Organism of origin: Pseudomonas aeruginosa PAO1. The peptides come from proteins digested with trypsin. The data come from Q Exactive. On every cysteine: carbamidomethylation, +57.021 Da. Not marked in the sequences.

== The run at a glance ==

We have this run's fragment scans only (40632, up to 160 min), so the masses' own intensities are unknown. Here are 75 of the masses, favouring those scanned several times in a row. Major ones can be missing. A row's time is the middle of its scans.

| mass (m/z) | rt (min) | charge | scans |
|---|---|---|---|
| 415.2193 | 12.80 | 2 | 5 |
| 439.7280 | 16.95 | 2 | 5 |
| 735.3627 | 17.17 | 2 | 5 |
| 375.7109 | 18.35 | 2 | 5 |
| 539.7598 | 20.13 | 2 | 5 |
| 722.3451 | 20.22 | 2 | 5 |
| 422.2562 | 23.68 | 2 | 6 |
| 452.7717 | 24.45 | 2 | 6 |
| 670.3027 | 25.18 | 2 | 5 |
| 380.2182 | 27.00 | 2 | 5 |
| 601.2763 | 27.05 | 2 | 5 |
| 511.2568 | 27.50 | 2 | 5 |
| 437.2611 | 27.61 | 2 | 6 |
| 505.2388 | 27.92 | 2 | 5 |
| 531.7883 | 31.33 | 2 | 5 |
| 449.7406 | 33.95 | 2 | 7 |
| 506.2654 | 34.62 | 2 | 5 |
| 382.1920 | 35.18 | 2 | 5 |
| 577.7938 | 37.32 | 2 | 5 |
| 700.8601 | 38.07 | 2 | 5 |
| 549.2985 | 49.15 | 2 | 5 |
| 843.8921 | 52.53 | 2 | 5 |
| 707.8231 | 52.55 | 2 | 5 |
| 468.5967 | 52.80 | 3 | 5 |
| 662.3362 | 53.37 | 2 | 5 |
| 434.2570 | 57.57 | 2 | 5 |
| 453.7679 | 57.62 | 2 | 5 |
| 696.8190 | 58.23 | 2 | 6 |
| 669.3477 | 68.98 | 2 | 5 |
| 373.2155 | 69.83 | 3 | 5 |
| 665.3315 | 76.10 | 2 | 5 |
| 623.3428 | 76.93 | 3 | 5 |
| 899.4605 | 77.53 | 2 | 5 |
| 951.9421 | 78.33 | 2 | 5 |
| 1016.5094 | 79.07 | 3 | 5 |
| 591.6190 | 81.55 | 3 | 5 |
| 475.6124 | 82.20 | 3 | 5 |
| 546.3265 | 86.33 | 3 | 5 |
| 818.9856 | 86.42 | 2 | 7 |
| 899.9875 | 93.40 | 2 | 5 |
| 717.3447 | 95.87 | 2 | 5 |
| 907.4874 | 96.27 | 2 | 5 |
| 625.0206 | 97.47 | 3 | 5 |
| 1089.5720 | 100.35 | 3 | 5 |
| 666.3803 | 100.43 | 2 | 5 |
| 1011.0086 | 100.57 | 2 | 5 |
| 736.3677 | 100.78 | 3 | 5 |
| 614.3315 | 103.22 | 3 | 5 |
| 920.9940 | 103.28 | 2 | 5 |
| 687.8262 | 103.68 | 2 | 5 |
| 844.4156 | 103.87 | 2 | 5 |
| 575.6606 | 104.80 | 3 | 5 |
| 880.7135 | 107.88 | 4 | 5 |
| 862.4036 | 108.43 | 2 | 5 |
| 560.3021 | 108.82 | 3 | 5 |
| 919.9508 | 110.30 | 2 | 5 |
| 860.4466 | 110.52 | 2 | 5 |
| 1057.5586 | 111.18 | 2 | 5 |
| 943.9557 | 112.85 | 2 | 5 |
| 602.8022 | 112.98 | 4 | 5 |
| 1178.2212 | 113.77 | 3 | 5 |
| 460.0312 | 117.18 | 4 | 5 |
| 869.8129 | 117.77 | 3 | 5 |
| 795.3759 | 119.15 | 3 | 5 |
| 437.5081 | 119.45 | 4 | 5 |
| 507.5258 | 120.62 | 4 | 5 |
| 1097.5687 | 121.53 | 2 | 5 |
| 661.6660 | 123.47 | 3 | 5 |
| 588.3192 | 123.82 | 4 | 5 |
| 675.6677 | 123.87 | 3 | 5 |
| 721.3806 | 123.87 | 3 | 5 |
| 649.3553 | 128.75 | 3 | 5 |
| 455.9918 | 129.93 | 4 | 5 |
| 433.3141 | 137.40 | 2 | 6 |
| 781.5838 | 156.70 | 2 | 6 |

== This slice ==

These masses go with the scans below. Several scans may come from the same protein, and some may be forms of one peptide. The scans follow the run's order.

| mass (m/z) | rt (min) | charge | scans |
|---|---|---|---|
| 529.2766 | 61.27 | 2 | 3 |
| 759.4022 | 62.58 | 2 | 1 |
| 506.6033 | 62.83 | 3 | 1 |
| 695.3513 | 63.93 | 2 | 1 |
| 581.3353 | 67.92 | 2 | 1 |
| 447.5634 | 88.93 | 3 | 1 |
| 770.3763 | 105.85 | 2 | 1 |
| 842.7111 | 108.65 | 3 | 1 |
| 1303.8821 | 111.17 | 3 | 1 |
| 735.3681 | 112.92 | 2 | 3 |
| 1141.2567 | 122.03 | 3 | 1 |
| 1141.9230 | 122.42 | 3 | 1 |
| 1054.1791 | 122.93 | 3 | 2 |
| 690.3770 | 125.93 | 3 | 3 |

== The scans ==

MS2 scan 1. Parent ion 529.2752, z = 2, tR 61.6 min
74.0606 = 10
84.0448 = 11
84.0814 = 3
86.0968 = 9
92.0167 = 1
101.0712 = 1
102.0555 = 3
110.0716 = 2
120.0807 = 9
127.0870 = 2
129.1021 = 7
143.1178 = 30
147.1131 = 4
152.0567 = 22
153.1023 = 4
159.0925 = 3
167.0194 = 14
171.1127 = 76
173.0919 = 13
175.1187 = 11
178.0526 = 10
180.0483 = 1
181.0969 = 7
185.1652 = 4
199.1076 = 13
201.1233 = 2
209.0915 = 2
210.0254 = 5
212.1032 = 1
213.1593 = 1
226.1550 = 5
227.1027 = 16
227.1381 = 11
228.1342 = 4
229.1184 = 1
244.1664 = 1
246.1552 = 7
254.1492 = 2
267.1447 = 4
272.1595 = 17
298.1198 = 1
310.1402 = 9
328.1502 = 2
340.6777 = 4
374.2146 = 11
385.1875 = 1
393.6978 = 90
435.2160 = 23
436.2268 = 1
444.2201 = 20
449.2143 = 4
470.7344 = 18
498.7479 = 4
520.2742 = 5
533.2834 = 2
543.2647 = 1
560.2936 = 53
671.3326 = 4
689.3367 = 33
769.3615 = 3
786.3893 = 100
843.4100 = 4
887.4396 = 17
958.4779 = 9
Peak labels:
* 74.06 = imm. T
* 84.04 = imm. E-H2O
* 101.07 = imm. Q
* 102.06 = imm. E
* 143.12 = a2
* 153.10 = b2-H2O
* 159.09 = imm. W
* 171.11 = b2
* 173.09 = AT internal
* 175.12 = y1
* 181.10 = TP-H2O internal
* 199.11 = TP internal
* 209.09 = PE-H2O internal
* 227.10 = PE internal
* 244.17 = a3
* 246.16 = y2
* 254.15 = b3-H2O
* 272.16 = b3
* 310.14 = TPE-H2O internal
* 328.15 = TPE internal
* 374.21 = y3
* 385.19 = y6-NH3++
* 393.70 = y6++
* 435.22 = y7-H2O++
* 444.22 = y7++
* 470.73 = y8-H2O++
* 520.27 = p-H2O++
* 543.26 = y4-NH3
* 560.29 = y4
* 689.34 = y5
* 769.36 = y6-NH3
* 786.39 = y6
* 887.44 = y7
* 958.48 = y8
Sequences that fit: {"VATPEWQAR": 0.99}

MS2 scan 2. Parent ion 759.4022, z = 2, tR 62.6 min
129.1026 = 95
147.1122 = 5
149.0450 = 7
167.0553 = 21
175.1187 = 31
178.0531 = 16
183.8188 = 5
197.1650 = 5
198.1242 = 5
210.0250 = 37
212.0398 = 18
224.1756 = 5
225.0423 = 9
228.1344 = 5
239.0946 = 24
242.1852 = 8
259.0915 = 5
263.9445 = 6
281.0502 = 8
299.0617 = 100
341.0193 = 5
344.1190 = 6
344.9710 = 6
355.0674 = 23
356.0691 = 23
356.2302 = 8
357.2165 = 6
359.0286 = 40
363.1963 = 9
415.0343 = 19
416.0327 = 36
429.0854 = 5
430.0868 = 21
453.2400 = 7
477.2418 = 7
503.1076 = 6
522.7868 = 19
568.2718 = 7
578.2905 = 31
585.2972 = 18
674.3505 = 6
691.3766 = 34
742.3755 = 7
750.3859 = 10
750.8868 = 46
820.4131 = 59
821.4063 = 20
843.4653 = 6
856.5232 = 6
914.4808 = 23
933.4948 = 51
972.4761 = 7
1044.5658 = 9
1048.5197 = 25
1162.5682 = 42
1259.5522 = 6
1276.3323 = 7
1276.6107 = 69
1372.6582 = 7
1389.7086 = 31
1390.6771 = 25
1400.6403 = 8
Peak labels:
* 175.12 = y1
* 224.18 = b2-H2O
* 228.13 = LN internal
* 242.19 = b2
* 344.12 = NND internal
* 356.23 = b3
* 363.20 = y3
* 453.24 = b4-NH3
* 477.24 = y4
* 568.27 = b5-NH3
* 578.29 = y5
* 585.30 = b5
* 674.35 = y6-NH3
* 691.38 = y6
* 750.39 = p-H2O++
* 750.89 = p-NH3++
* 820.41 = y7
* 933.49 = y8
* 1048.52 = y9
* 1162.57 = y10
* 1276.61 = y11
* 1372.66 = y12-NH3
* 1389.71 = y12
Sequences that fit: {"KLNNDIELTNSTR": 0.99}

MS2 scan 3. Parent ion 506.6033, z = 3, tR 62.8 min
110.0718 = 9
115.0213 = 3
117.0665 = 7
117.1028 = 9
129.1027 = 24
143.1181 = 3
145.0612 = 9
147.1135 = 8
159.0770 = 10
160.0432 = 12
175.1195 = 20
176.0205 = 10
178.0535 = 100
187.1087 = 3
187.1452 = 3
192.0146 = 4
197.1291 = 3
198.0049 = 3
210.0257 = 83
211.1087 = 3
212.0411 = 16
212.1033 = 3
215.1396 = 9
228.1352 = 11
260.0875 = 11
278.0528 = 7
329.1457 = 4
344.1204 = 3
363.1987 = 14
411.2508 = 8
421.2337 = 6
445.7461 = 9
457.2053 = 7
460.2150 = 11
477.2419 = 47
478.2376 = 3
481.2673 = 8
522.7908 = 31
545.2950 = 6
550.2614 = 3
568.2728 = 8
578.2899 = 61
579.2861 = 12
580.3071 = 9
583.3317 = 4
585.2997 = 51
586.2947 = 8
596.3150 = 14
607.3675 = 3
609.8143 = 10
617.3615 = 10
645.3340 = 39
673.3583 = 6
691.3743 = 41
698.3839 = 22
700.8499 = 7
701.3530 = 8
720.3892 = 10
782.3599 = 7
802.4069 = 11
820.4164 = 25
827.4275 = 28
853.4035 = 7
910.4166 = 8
Same neutral mass as scan 2, in a different charge state and at about the same time. The peaks in common include that scan's b5, y1, y3, y4, y5, y6 and y7.
Peak labels:
* 175.12 = y1
* 344.12 = NND internal
* 363.20 = y3
* 457.21 = LNND internal
* 460.22 = y4-NH3
* 477.24 = y4
* 568.27 = b5-NH3
* 578.29 = y5
* 585.30 = b5
* 673.36 = y6-H2O
* 691.37 = y6
* 698.38 = b6
* 802.41 = y7-H2O
* 820.42 = y7
* 827.43 = b7
Sequences that fit: {"KLNNDIELTNSTR": 0.99}

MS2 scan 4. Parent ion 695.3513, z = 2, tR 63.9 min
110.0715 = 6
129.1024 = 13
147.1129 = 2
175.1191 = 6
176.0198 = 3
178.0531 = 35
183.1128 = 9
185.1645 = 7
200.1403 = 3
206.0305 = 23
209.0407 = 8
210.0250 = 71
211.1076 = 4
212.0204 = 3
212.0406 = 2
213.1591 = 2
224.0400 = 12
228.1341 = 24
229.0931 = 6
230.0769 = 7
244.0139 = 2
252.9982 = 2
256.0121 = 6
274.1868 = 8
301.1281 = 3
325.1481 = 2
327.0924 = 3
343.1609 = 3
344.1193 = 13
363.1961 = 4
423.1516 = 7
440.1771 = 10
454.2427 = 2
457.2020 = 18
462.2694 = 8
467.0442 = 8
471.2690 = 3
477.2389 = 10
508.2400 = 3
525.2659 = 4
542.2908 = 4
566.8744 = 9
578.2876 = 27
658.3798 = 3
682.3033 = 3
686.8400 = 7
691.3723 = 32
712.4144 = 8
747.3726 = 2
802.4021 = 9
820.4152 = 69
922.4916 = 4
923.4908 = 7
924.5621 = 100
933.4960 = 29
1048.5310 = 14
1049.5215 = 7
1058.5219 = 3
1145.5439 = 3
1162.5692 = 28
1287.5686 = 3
Against scan 3, this peptide measures about 128.10 Da lighter. Recurring here: that scan's y1, y3, y4, y5, y6 and y7. Moved by the same mass: that scan's b5 to 457.20 (b4 here).
Peak labels:
* 175.12 = y1
* 200.14 = a2
* 211.11 = b2-NH3
* 228.13 = b2
* 229.09 = NN internal
* 230.08 = ND internal
* 325.15 = b3-NH3
* 343.16 = NDI internal
* 344.12 = NND internal
* 363.20 = y3
* 440.18 = b4-NH3
* 457.20 = b4
* 477.24 = y4
* 578.29 = y5
* 682.30 = b6-NH3
* 686.84 = p-NH3++
* 691.37 = y6
* 802.40 = y7-H2O
* 820.42 = y7
* 933.50 = y8
* 1048.53 = y9
* 1145.54 = y10-NH3
* 1162.57 = y10
Sequences that fit: {"LNNDIELTNSTR": 0.99}

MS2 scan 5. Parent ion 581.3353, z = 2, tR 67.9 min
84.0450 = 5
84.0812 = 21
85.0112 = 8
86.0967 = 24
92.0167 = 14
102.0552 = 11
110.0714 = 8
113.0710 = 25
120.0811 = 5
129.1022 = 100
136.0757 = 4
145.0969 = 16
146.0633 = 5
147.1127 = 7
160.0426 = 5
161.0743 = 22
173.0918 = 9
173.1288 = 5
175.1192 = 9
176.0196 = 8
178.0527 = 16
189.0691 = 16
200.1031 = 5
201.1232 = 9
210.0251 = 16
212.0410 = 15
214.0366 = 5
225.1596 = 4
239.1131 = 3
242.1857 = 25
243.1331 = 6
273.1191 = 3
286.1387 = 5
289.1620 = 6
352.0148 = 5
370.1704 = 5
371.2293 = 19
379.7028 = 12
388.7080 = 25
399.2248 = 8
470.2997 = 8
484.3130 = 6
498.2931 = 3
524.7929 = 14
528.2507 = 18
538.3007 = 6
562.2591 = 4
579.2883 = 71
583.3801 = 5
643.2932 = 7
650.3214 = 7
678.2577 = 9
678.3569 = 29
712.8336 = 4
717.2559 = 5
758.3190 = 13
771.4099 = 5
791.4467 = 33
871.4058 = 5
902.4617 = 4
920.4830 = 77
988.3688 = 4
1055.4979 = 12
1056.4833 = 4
Peak labels:
* 84.05 = imm. E-H2O
* 84.08 = imm. K-NH3
* 86.10 = imm. L/I
* 102.06 = imm. E
* 136.08 = imm. Y
* 175.12 = y1
* 225.16 = b2-NH3
* 242.19 = b2
* 371.23 = b3
* 470.30 = KEIV internal
* 484.31 = b4
* 524.79 = y9++
* 562.26 = y5-NH3
* 579.29 = y5
* 583.38 = b5
* 678.36 = y6
* 791.45 = y7
* 920.48 = y8
Sequences that fit: {"LKEIVPSYGR": 0.99}

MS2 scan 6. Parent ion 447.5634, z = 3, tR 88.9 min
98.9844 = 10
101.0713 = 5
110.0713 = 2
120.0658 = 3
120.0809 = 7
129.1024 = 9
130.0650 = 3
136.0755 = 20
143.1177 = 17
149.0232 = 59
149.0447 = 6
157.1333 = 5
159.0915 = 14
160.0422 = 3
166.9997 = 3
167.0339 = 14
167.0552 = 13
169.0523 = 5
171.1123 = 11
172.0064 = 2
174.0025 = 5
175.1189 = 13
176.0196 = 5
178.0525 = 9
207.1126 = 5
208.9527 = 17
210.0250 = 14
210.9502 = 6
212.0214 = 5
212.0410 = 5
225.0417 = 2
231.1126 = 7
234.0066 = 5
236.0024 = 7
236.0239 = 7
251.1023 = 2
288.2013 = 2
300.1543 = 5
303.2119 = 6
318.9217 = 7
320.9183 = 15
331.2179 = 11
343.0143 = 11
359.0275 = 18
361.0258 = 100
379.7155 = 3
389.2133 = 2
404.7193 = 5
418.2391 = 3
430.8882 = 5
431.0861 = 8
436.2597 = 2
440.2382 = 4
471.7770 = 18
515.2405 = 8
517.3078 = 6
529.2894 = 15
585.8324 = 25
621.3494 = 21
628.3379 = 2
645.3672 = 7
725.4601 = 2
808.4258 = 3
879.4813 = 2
Peak labels:
* 101.07 = a1
* 120.08 = imm. F
* 129.10 = y1-H2O
* 136.08 = imm. Y
* 159.09 = imm. W
* 303.21 = y2
* 404.72 = y6++
* 418.24 = y3
* 440.24 = y7++
* 515.24 = b4-H2O
* 517.31 = y4
* 628.34 = y5-NH3
* 645.37 = y5
* 808.43 = y6
* 879.48 = y7
Sequences that fit: {"QFWAYQVDRK": 0.90}

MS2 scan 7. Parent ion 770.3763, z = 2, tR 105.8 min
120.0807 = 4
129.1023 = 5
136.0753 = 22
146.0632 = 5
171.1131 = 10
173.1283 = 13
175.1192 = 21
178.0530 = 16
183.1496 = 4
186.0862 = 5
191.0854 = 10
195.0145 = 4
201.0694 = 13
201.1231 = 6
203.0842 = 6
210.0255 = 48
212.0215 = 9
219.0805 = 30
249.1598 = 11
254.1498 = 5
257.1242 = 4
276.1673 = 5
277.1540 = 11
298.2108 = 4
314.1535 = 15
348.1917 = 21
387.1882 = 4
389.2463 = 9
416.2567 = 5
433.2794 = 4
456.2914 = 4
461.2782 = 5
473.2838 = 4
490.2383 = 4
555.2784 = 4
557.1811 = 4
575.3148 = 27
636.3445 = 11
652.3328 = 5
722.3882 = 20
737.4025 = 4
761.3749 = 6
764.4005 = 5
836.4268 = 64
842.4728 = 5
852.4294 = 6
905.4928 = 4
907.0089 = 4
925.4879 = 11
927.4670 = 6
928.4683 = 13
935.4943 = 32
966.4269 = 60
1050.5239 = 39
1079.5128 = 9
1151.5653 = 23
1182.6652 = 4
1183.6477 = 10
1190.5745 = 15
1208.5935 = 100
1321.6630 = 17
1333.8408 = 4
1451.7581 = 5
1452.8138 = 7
Peak labels:
* 120.08 = imm. F
* 171.11 = IG internal
* 173.13 = SI-CO internal
* 175.12 = y1
* 191.09 = a2
* 201.07 = b2-H2O
* 201.12 = SI internal
* 219.08 = b2
* 276.17 = y2
* 314.15 = b3-H2O
* 387.19 = IGTD internal
* 490.24 = b5
* 575.31 = y5
* 652.33 = y12-H2O++
* 722.39 = y6
* 761.37 = p-H2O++
* 836.43 = y7
* 935.49 = y8
* 1050.52 = y9
* 1151.57 = y10
* 1190.57 = y11-H2O
* 1208.59 = y11
Sequences that fit: {"MSIGTDVNFGEITR": 0.99}
Probably co-isolated: MAANAPGDKPAGVSIYQYLANR, 3+, precursor 769.72. Ions: b2 203.08, y4 473.28, y5 636.34, y6 764.40, y7 927.47, y13 1451.76

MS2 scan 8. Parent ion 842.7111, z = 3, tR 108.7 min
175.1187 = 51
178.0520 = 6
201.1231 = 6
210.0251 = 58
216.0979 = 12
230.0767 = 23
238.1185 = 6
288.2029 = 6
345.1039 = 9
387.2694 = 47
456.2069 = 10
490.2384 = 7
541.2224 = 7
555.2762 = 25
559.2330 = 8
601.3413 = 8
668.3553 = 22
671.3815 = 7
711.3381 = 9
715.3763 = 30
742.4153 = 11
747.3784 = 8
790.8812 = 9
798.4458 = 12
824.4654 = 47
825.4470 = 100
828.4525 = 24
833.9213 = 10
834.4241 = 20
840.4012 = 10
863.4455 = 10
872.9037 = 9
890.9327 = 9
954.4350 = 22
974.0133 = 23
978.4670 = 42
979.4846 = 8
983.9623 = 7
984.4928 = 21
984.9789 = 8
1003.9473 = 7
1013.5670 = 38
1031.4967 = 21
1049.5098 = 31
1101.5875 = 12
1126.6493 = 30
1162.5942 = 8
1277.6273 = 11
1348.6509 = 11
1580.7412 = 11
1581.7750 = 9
Peak labels:
* 230.08 = b2
* 345.10 = b3
* 790.88 = y15++
* 840.40 = y16++
* 863.45 = y8
* 890.93 = y17++
* 978.47 = y9
* 983.96 = y18++
* 1031.50 = y10-H2O
* 1049.51 = y10
* 1162.59 = y11
* 1277.63 = y12
* 1348.65 = y13
* 1580.74 = y15
Sequences that fit: {"NDDNTWTVTMADLAN[Deamidated]GDKETSVK": 0.98}

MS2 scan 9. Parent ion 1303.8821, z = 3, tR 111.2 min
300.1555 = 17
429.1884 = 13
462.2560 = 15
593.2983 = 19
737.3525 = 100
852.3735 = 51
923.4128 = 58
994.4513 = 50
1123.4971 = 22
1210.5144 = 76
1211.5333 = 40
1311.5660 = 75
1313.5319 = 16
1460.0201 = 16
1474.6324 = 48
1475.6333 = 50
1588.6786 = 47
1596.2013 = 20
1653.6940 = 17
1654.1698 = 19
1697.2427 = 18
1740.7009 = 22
Peak labels:
* 300.16 = b3
* 462.26 = y4
* 593.30 = y5
* 737.35 = y7
* 852.37 = y8
* 923.41 = y9
* 994.45 = y10
* 1123.50 = y11
* 1210.51 = y12
* 1311.57 = y13
* 1474.63 = y14
* 1475.63 = y14 isotope
* 1588.68 = y15
Sequences that fit: {"VAEESSN[Deamidated]GWNNAGTGHSAFCELNYTSEAADGSMDISK isolated at M+2": 0.60, "VAEESSNGWN[Deamidated]NAGTGHSAFCELNYTSEAADGSMDISK isolated at M+2": 0.10, "VAEESSNGWNN[Deamidated]AGTGHSAFCELNYTSEAADGSMDISK isolated at M+2": 0.10}

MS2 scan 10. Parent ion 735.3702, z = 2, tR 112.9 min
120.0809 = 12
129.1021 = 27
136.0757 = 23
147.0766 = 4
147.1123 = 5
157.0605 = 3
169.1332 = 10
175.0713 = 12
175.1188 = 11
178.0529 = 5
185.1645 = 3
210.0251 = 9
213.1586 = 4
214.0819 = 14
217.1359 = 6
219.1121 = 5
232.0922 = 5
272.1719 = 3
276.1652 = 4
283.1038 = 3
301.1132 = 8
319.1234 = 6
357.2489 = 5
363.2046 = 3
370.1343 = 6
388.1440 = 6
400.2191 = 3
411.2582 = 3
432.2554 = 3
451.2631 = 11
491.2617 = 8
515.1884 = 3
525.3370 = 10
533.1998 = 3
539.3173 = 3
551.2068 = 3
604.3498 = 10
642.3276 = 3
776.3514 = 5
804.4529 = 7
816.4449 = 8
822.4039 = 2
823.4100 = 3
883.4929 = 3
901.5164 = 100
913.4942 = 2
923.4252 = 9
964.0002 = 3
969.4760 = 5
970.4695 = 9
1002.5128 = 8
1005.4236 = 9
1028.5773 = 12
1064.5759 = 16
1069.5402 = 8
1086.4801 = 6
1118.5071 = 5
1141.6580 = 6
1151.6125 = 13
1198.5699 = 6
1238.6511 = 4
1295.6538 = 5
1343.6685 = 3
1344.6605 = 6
Peak labels: -
Sequences that fit: no peptide assigned

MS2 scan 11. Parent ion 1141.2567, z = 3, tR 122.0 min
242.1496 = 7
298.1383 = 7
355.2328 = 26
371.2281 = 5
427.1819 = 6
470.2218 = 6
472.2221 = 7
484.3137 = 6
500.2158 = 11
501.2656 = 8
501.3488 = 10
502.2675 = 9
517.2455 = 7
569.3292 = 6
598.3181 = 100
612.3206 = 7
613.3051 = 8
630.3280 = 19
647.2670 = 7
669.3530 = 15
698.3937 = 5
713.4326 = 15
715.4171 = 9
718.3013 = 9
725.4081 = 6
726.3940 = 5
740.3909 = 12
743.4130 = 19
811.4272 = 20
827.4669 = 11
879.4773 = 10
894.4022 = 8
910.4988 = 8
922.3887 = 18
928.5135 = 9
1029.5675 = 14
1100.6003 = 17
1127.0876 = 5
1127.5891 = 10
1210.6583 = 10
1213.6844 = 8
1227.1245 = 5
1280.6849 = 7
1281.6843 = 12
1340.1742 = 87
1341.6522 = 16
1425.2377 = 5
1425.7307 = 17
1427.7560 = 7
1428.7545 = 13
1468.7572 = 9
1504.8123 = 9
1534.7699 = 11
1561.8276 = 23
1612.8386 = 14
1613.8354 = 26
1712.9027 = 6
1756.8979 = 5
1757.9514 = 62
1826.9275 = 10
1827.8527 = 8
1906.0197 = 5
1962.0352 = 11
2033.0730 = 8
Peak labels:
* 242.15 = LQ internal
* 298.14 = PEA internal
* 355.23 = b3
* 427.18 = PEAE internal
* 501.35 = y4
* 612.32 = b6-H2O
* 613.31 = b6-NH3
* 630.33 = b6
* 647.27 = PEAEGY internal
* 713.43 = y6
* 715.42 = a7
* 725.41 = b7-H2O
* 726.39 = b7-NH3
* 743.41 = b7
* 827.47 = y7
* 879.48 = y17++
* 910.50 = y8-H2O
* 928.51 = y8
* 1029.57 = y9
* 1100.60 = y10
* 1127.09 = y22++
* 1127.59 = y22++ isotope
* 1213.68 = y11
* 1227.12 = y24++
* 1340.17 = y26++
* 1425.24 = y28++
* 1425.73 = y28++ isotope
* 1468.76 = y29++
* 1504.81 = y14
* 1561.83 = y15
* 1757.95 = y17
* 1962.04 = y19
* 2033.07 = y20
Sequences that fit: {"LLQMSGIPEAEGYAGFPVGGSFLATTNPDVVKR": 0.99}
Probably co-isolated: LLVEGGVGQFADALVAAAPPGAEK, 2+, precursor 1140.62. Ions: y5 501.27, b6 569.33, y6 598.32, y7 669.35, y8 740.39, y9 811.43, y14 1280.68, y15 1427.76, y17 1612.84

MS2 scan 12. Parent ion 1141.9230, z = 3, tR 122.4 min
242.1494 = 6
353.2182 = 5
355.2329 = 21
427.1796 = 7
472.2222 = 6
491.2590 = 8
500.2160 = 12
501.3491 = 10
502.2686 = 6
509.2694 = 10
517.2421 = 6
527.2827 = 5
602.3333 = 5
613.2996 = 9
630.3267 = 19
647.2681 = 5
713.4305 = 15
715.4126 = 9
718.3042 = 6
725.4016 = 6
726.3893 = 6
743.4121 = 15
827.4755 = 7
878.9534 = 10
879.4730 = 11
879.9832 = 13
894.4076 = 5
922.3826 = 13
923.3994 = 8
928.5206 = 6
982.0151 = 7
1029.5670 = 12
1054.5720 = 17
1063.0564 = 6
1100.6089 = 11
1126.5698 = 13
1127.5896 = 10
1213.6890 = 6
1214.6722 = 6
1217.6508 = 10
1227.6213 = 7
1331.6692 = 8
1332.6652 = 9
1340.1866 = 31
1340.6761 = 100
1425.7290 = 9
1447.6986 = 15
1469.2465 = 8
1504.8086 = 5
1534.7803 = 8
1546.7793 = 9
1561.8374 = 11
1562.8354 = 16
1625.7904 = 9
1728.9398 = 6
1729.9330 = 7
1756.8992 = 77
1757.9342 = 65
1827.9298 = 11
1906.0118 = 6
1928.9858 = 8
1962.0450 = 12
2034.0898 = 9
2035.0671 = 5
Peak labels:
* 355.23 = b3
* 427.18 = PEAE internal
* 501.35 = y4
* 602.33 = a6
* 613.30 = b6-NH3
* 630.33 = b6
* 647.27 = PEAEGY internal
* 713.43 = y6
* 715.41 = a7
* 725.40 = b7-H2O
* 726.39 = b7-NH3
* 743.41 = b7
* 827.48 = y7
* 879.47 = y17++
* 928.52 = y8
* 1029.57 = y9
* 1100.61 = y10
* 1213.69 = y11
* 1331.67 = y26-NH3++
* 1340.19 = y26++
* 1504.81 = y14
* 1561.84 = y15
* 1562.84 = y15 isotope
* 1757.93 = y17
* 1962.05 = y19
Sequences that fit: {"LLQMSGIPEAEGYAGFPVGGSFLATTNPDVVKR isolated at M+2": 0.90}

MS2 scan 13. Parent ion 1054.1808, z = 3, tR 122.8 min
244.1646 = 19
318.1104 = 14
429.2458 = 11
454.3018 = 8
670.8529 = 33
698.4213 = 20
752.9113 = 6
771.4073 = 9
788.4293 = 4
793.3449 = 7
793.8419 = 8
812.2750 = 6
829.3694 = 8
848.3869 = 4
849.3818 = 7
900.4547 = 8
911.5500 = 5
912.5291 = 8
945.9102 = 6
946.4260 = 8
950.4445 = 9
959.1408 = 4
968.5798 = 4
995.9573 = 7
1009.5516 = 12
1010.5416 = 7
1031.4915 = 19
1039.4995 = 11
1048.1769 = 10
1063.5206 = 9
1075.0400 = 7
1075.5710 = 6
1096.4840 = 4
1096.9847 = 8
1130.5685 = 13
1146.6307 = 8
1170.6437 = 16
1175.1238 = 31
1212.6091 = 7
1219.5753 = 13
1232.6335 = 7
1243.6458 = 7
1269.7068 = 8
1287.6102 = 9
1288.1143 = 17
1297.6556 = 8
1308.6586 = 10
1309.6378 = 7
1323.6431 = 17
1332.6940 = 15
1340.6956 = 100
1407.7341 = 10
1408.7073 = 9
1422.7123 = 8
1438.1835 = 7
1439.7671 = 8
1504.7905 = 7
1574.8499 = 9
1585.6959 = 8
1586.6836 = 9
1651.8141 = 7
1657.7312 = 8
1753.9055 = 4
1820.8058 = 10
Peak labels:
* 318.11 = b3
* 429.25 = y4
* 670.85 = y12++
* 771.41 = y7
* 812.28 = b7
* 900.45 = y8
* 1031.49 = y9
* 1048.18 = p-H2O+++
* 1130.57 = y10
* 1175.12 = y20++
* 1232.63 = y21++
* 1243.65 = y11
* 1340.70 = y12
* 1439.77 = y13
* 1753.91 = y15
* 1820.81 = b15
Sequences that fit: {"GMEYSEDPEQIKQWVPLVMEGREPGQK": 0.90}

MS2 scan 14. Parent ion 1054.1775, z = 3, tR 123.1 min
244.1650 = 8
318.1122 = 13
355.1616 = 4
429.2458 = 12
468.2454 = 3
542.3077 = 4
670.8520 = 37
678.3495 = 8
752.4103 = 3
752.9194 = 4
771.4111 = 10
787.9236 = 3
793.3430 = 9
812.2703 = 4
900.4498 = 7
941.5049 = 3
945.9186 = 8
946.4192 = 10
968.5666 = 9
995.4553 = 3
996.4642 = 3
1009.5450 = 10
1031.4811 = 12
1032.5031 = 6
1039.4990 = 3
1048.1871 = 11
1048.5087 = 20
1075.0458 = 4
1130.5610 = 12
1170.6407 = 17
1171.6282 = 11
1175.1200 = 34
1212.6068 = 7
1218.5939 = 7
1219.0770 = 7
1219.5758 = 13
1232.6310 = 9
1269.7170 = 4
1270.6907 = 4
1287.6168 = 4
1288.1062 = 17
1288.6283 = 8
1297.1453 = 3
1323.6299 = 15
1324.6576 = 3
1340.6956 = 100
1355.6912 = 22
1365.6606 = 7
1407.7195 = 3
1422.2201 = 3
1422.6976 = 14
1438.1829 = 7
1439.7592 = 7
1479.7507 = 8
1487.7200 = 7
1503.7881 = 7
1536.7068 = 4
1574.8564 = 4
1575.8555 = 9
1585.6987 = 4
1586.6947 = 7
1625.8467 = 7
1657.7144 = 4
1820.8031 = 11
Same precursor as scan 13 and at about the same time. Recurring here: scan 13's y8, y9, y10, y12, y12++, y13, y20++ and y21++.
Peak labels:
* 318.11 = b3
* 355.16 = PEQ internal
* 429.25 = y4
* 468.25 = PEQI internal
* 542.31 = KQWV internal
* 670.85 = y12++
* 771.41 = y7
* 812.27 = b7
* 900.45 = y8
* 941.50 = y16++
* 1031.48 = y9
* 1048.19 = p-H2O+++
* 1048.51 = p-NH3+++
* 1130.56 = y10
* 1175.12 = y20++
* 1232.63 = y21++
* 1288.63 = y22-NH3++
* 1297.15 = y22++
* 1340.70 = y12
* 1422.22 = y24++
* 1439.76 = y13
* 1625.85 = y14
* 1820.80 = b15
Sequences that fit: {"GMEYSEDPEQIKQWVPLVMEGREPGQK": 0.99}

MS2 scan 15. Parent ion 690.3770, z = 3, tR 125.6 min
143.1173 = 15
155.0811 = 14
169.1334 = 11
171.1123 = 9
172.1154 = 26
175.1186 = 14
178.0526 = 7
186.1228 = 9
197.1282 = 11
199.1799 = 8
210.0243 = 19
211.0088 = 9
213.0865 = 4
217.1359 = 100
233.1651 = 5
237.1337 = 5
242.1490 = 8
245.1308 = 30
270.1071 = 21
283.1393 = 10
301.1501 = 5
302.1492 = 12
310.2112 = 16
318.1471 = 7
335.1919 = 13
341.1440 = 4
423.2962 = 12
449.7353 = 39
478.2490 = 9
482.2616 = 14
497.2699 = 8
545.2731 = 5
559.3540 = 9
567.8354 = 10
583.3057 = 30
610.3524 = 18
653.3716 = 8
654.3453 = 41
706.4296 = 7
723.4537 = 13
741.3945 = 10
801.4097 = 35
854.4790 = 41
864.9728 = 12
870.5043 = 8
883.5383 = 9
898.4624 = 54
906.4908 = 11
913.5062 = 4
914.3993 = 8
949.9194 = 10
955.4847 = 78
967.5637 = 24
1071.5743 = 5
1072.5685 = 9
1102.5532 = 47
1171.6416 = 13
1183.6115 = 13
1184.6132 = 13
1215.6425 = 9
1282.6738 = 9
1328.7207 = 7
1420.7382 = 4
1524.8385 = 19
Peak labels:
* 155.08 = GP internal
* 169.13 = PV-CO internal
* 186.12 = GK internal
* 197.13 = PV internal
* 217.14 = a2
* 245.13 = b2
* 301.15 = DGK internal
* 302.15 = FGP internal
* 310.21 = PVL internal
* 335.19 = y3
* 423.30 = PVLL internal
* 449.74 = y8++
* 478.25 = y9++
* 482.26 = y4
* 545.27 = b5
* 583.31 = y5
* 654.35 = y6
* 741.39 = b7
* 801.41 = y7
* 854.48 = b8
* 898.46 = y8
* 955.48 = y9
* 967.56 = b9
* 1102.55 = y10
* 1171.64 = b11
* 1215.64 = y11
* 1328.72 = y12
* 1524.84 = y14
Sequences that fit: {"MIDGKPVLLFGPFATFSTK": 0.99}

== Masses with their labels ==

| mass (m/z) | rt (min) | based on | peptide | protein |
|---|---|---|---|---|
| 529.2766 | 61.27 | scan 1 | VATPEWQAR | mqo1 |
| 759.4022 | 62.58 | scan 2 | KLNNDIELTNSTR | mqo1 |
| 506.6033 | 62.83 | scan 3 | KLNNDIELTNSTR | mqo1 |
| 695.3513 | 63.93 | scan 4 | LNNDIELTNSTR | mqo1 |
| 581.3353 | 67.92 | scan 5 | LKEIVPSYGR | mqo1 |
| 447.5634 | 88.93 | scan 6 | QFWAYQVDRK | mqo1 |
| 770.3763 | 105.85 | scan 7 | MSIGTDVNFGEITR | mqo1 |
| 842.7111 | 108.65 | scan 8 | NDDNTWTVTMADLAN[Deamidated]GDKETSVK | mqo1 |
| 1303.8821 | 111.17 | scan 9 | VAEESSN[Deamidated]GWNNAGTGHSAFCELNYTSEAADGSMDISK isolated at M+2 (uncertain) | mqo1 |
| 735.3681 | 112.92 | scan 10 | unknown | - |
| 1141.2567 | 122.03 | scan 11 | LLQMSGIPEAEGYAGFPVGGSFLATTNPDVVKR | mqo1 |
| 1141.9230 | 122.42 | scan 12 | LLQMSGIPEAEGYAGFPVGGSFLATTNPDVVKR isolated at M+2 | mqo1 |
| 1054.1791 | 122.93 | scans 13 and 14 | GMEYSEDPEQIKQWVPLVMEGREPGQK | mqo1 |
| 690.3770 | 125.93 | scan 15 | MIDGKPVLLFGPFATFSTK | mqo1 |

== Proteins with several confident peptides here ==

- Scans 1, 2, 3, 4, 5, 6, 7, 8, 9, 11, 12, 13, 14 and 15: 11 peptides of Probable malate:quinone oxidoreductase 1 (mqo1, Q9HYF4). These scans cover residues 63-99, 112-121, 163-189, 195-208, 234-256, 271-303, 328-346 and 474-505 of its 523 residues.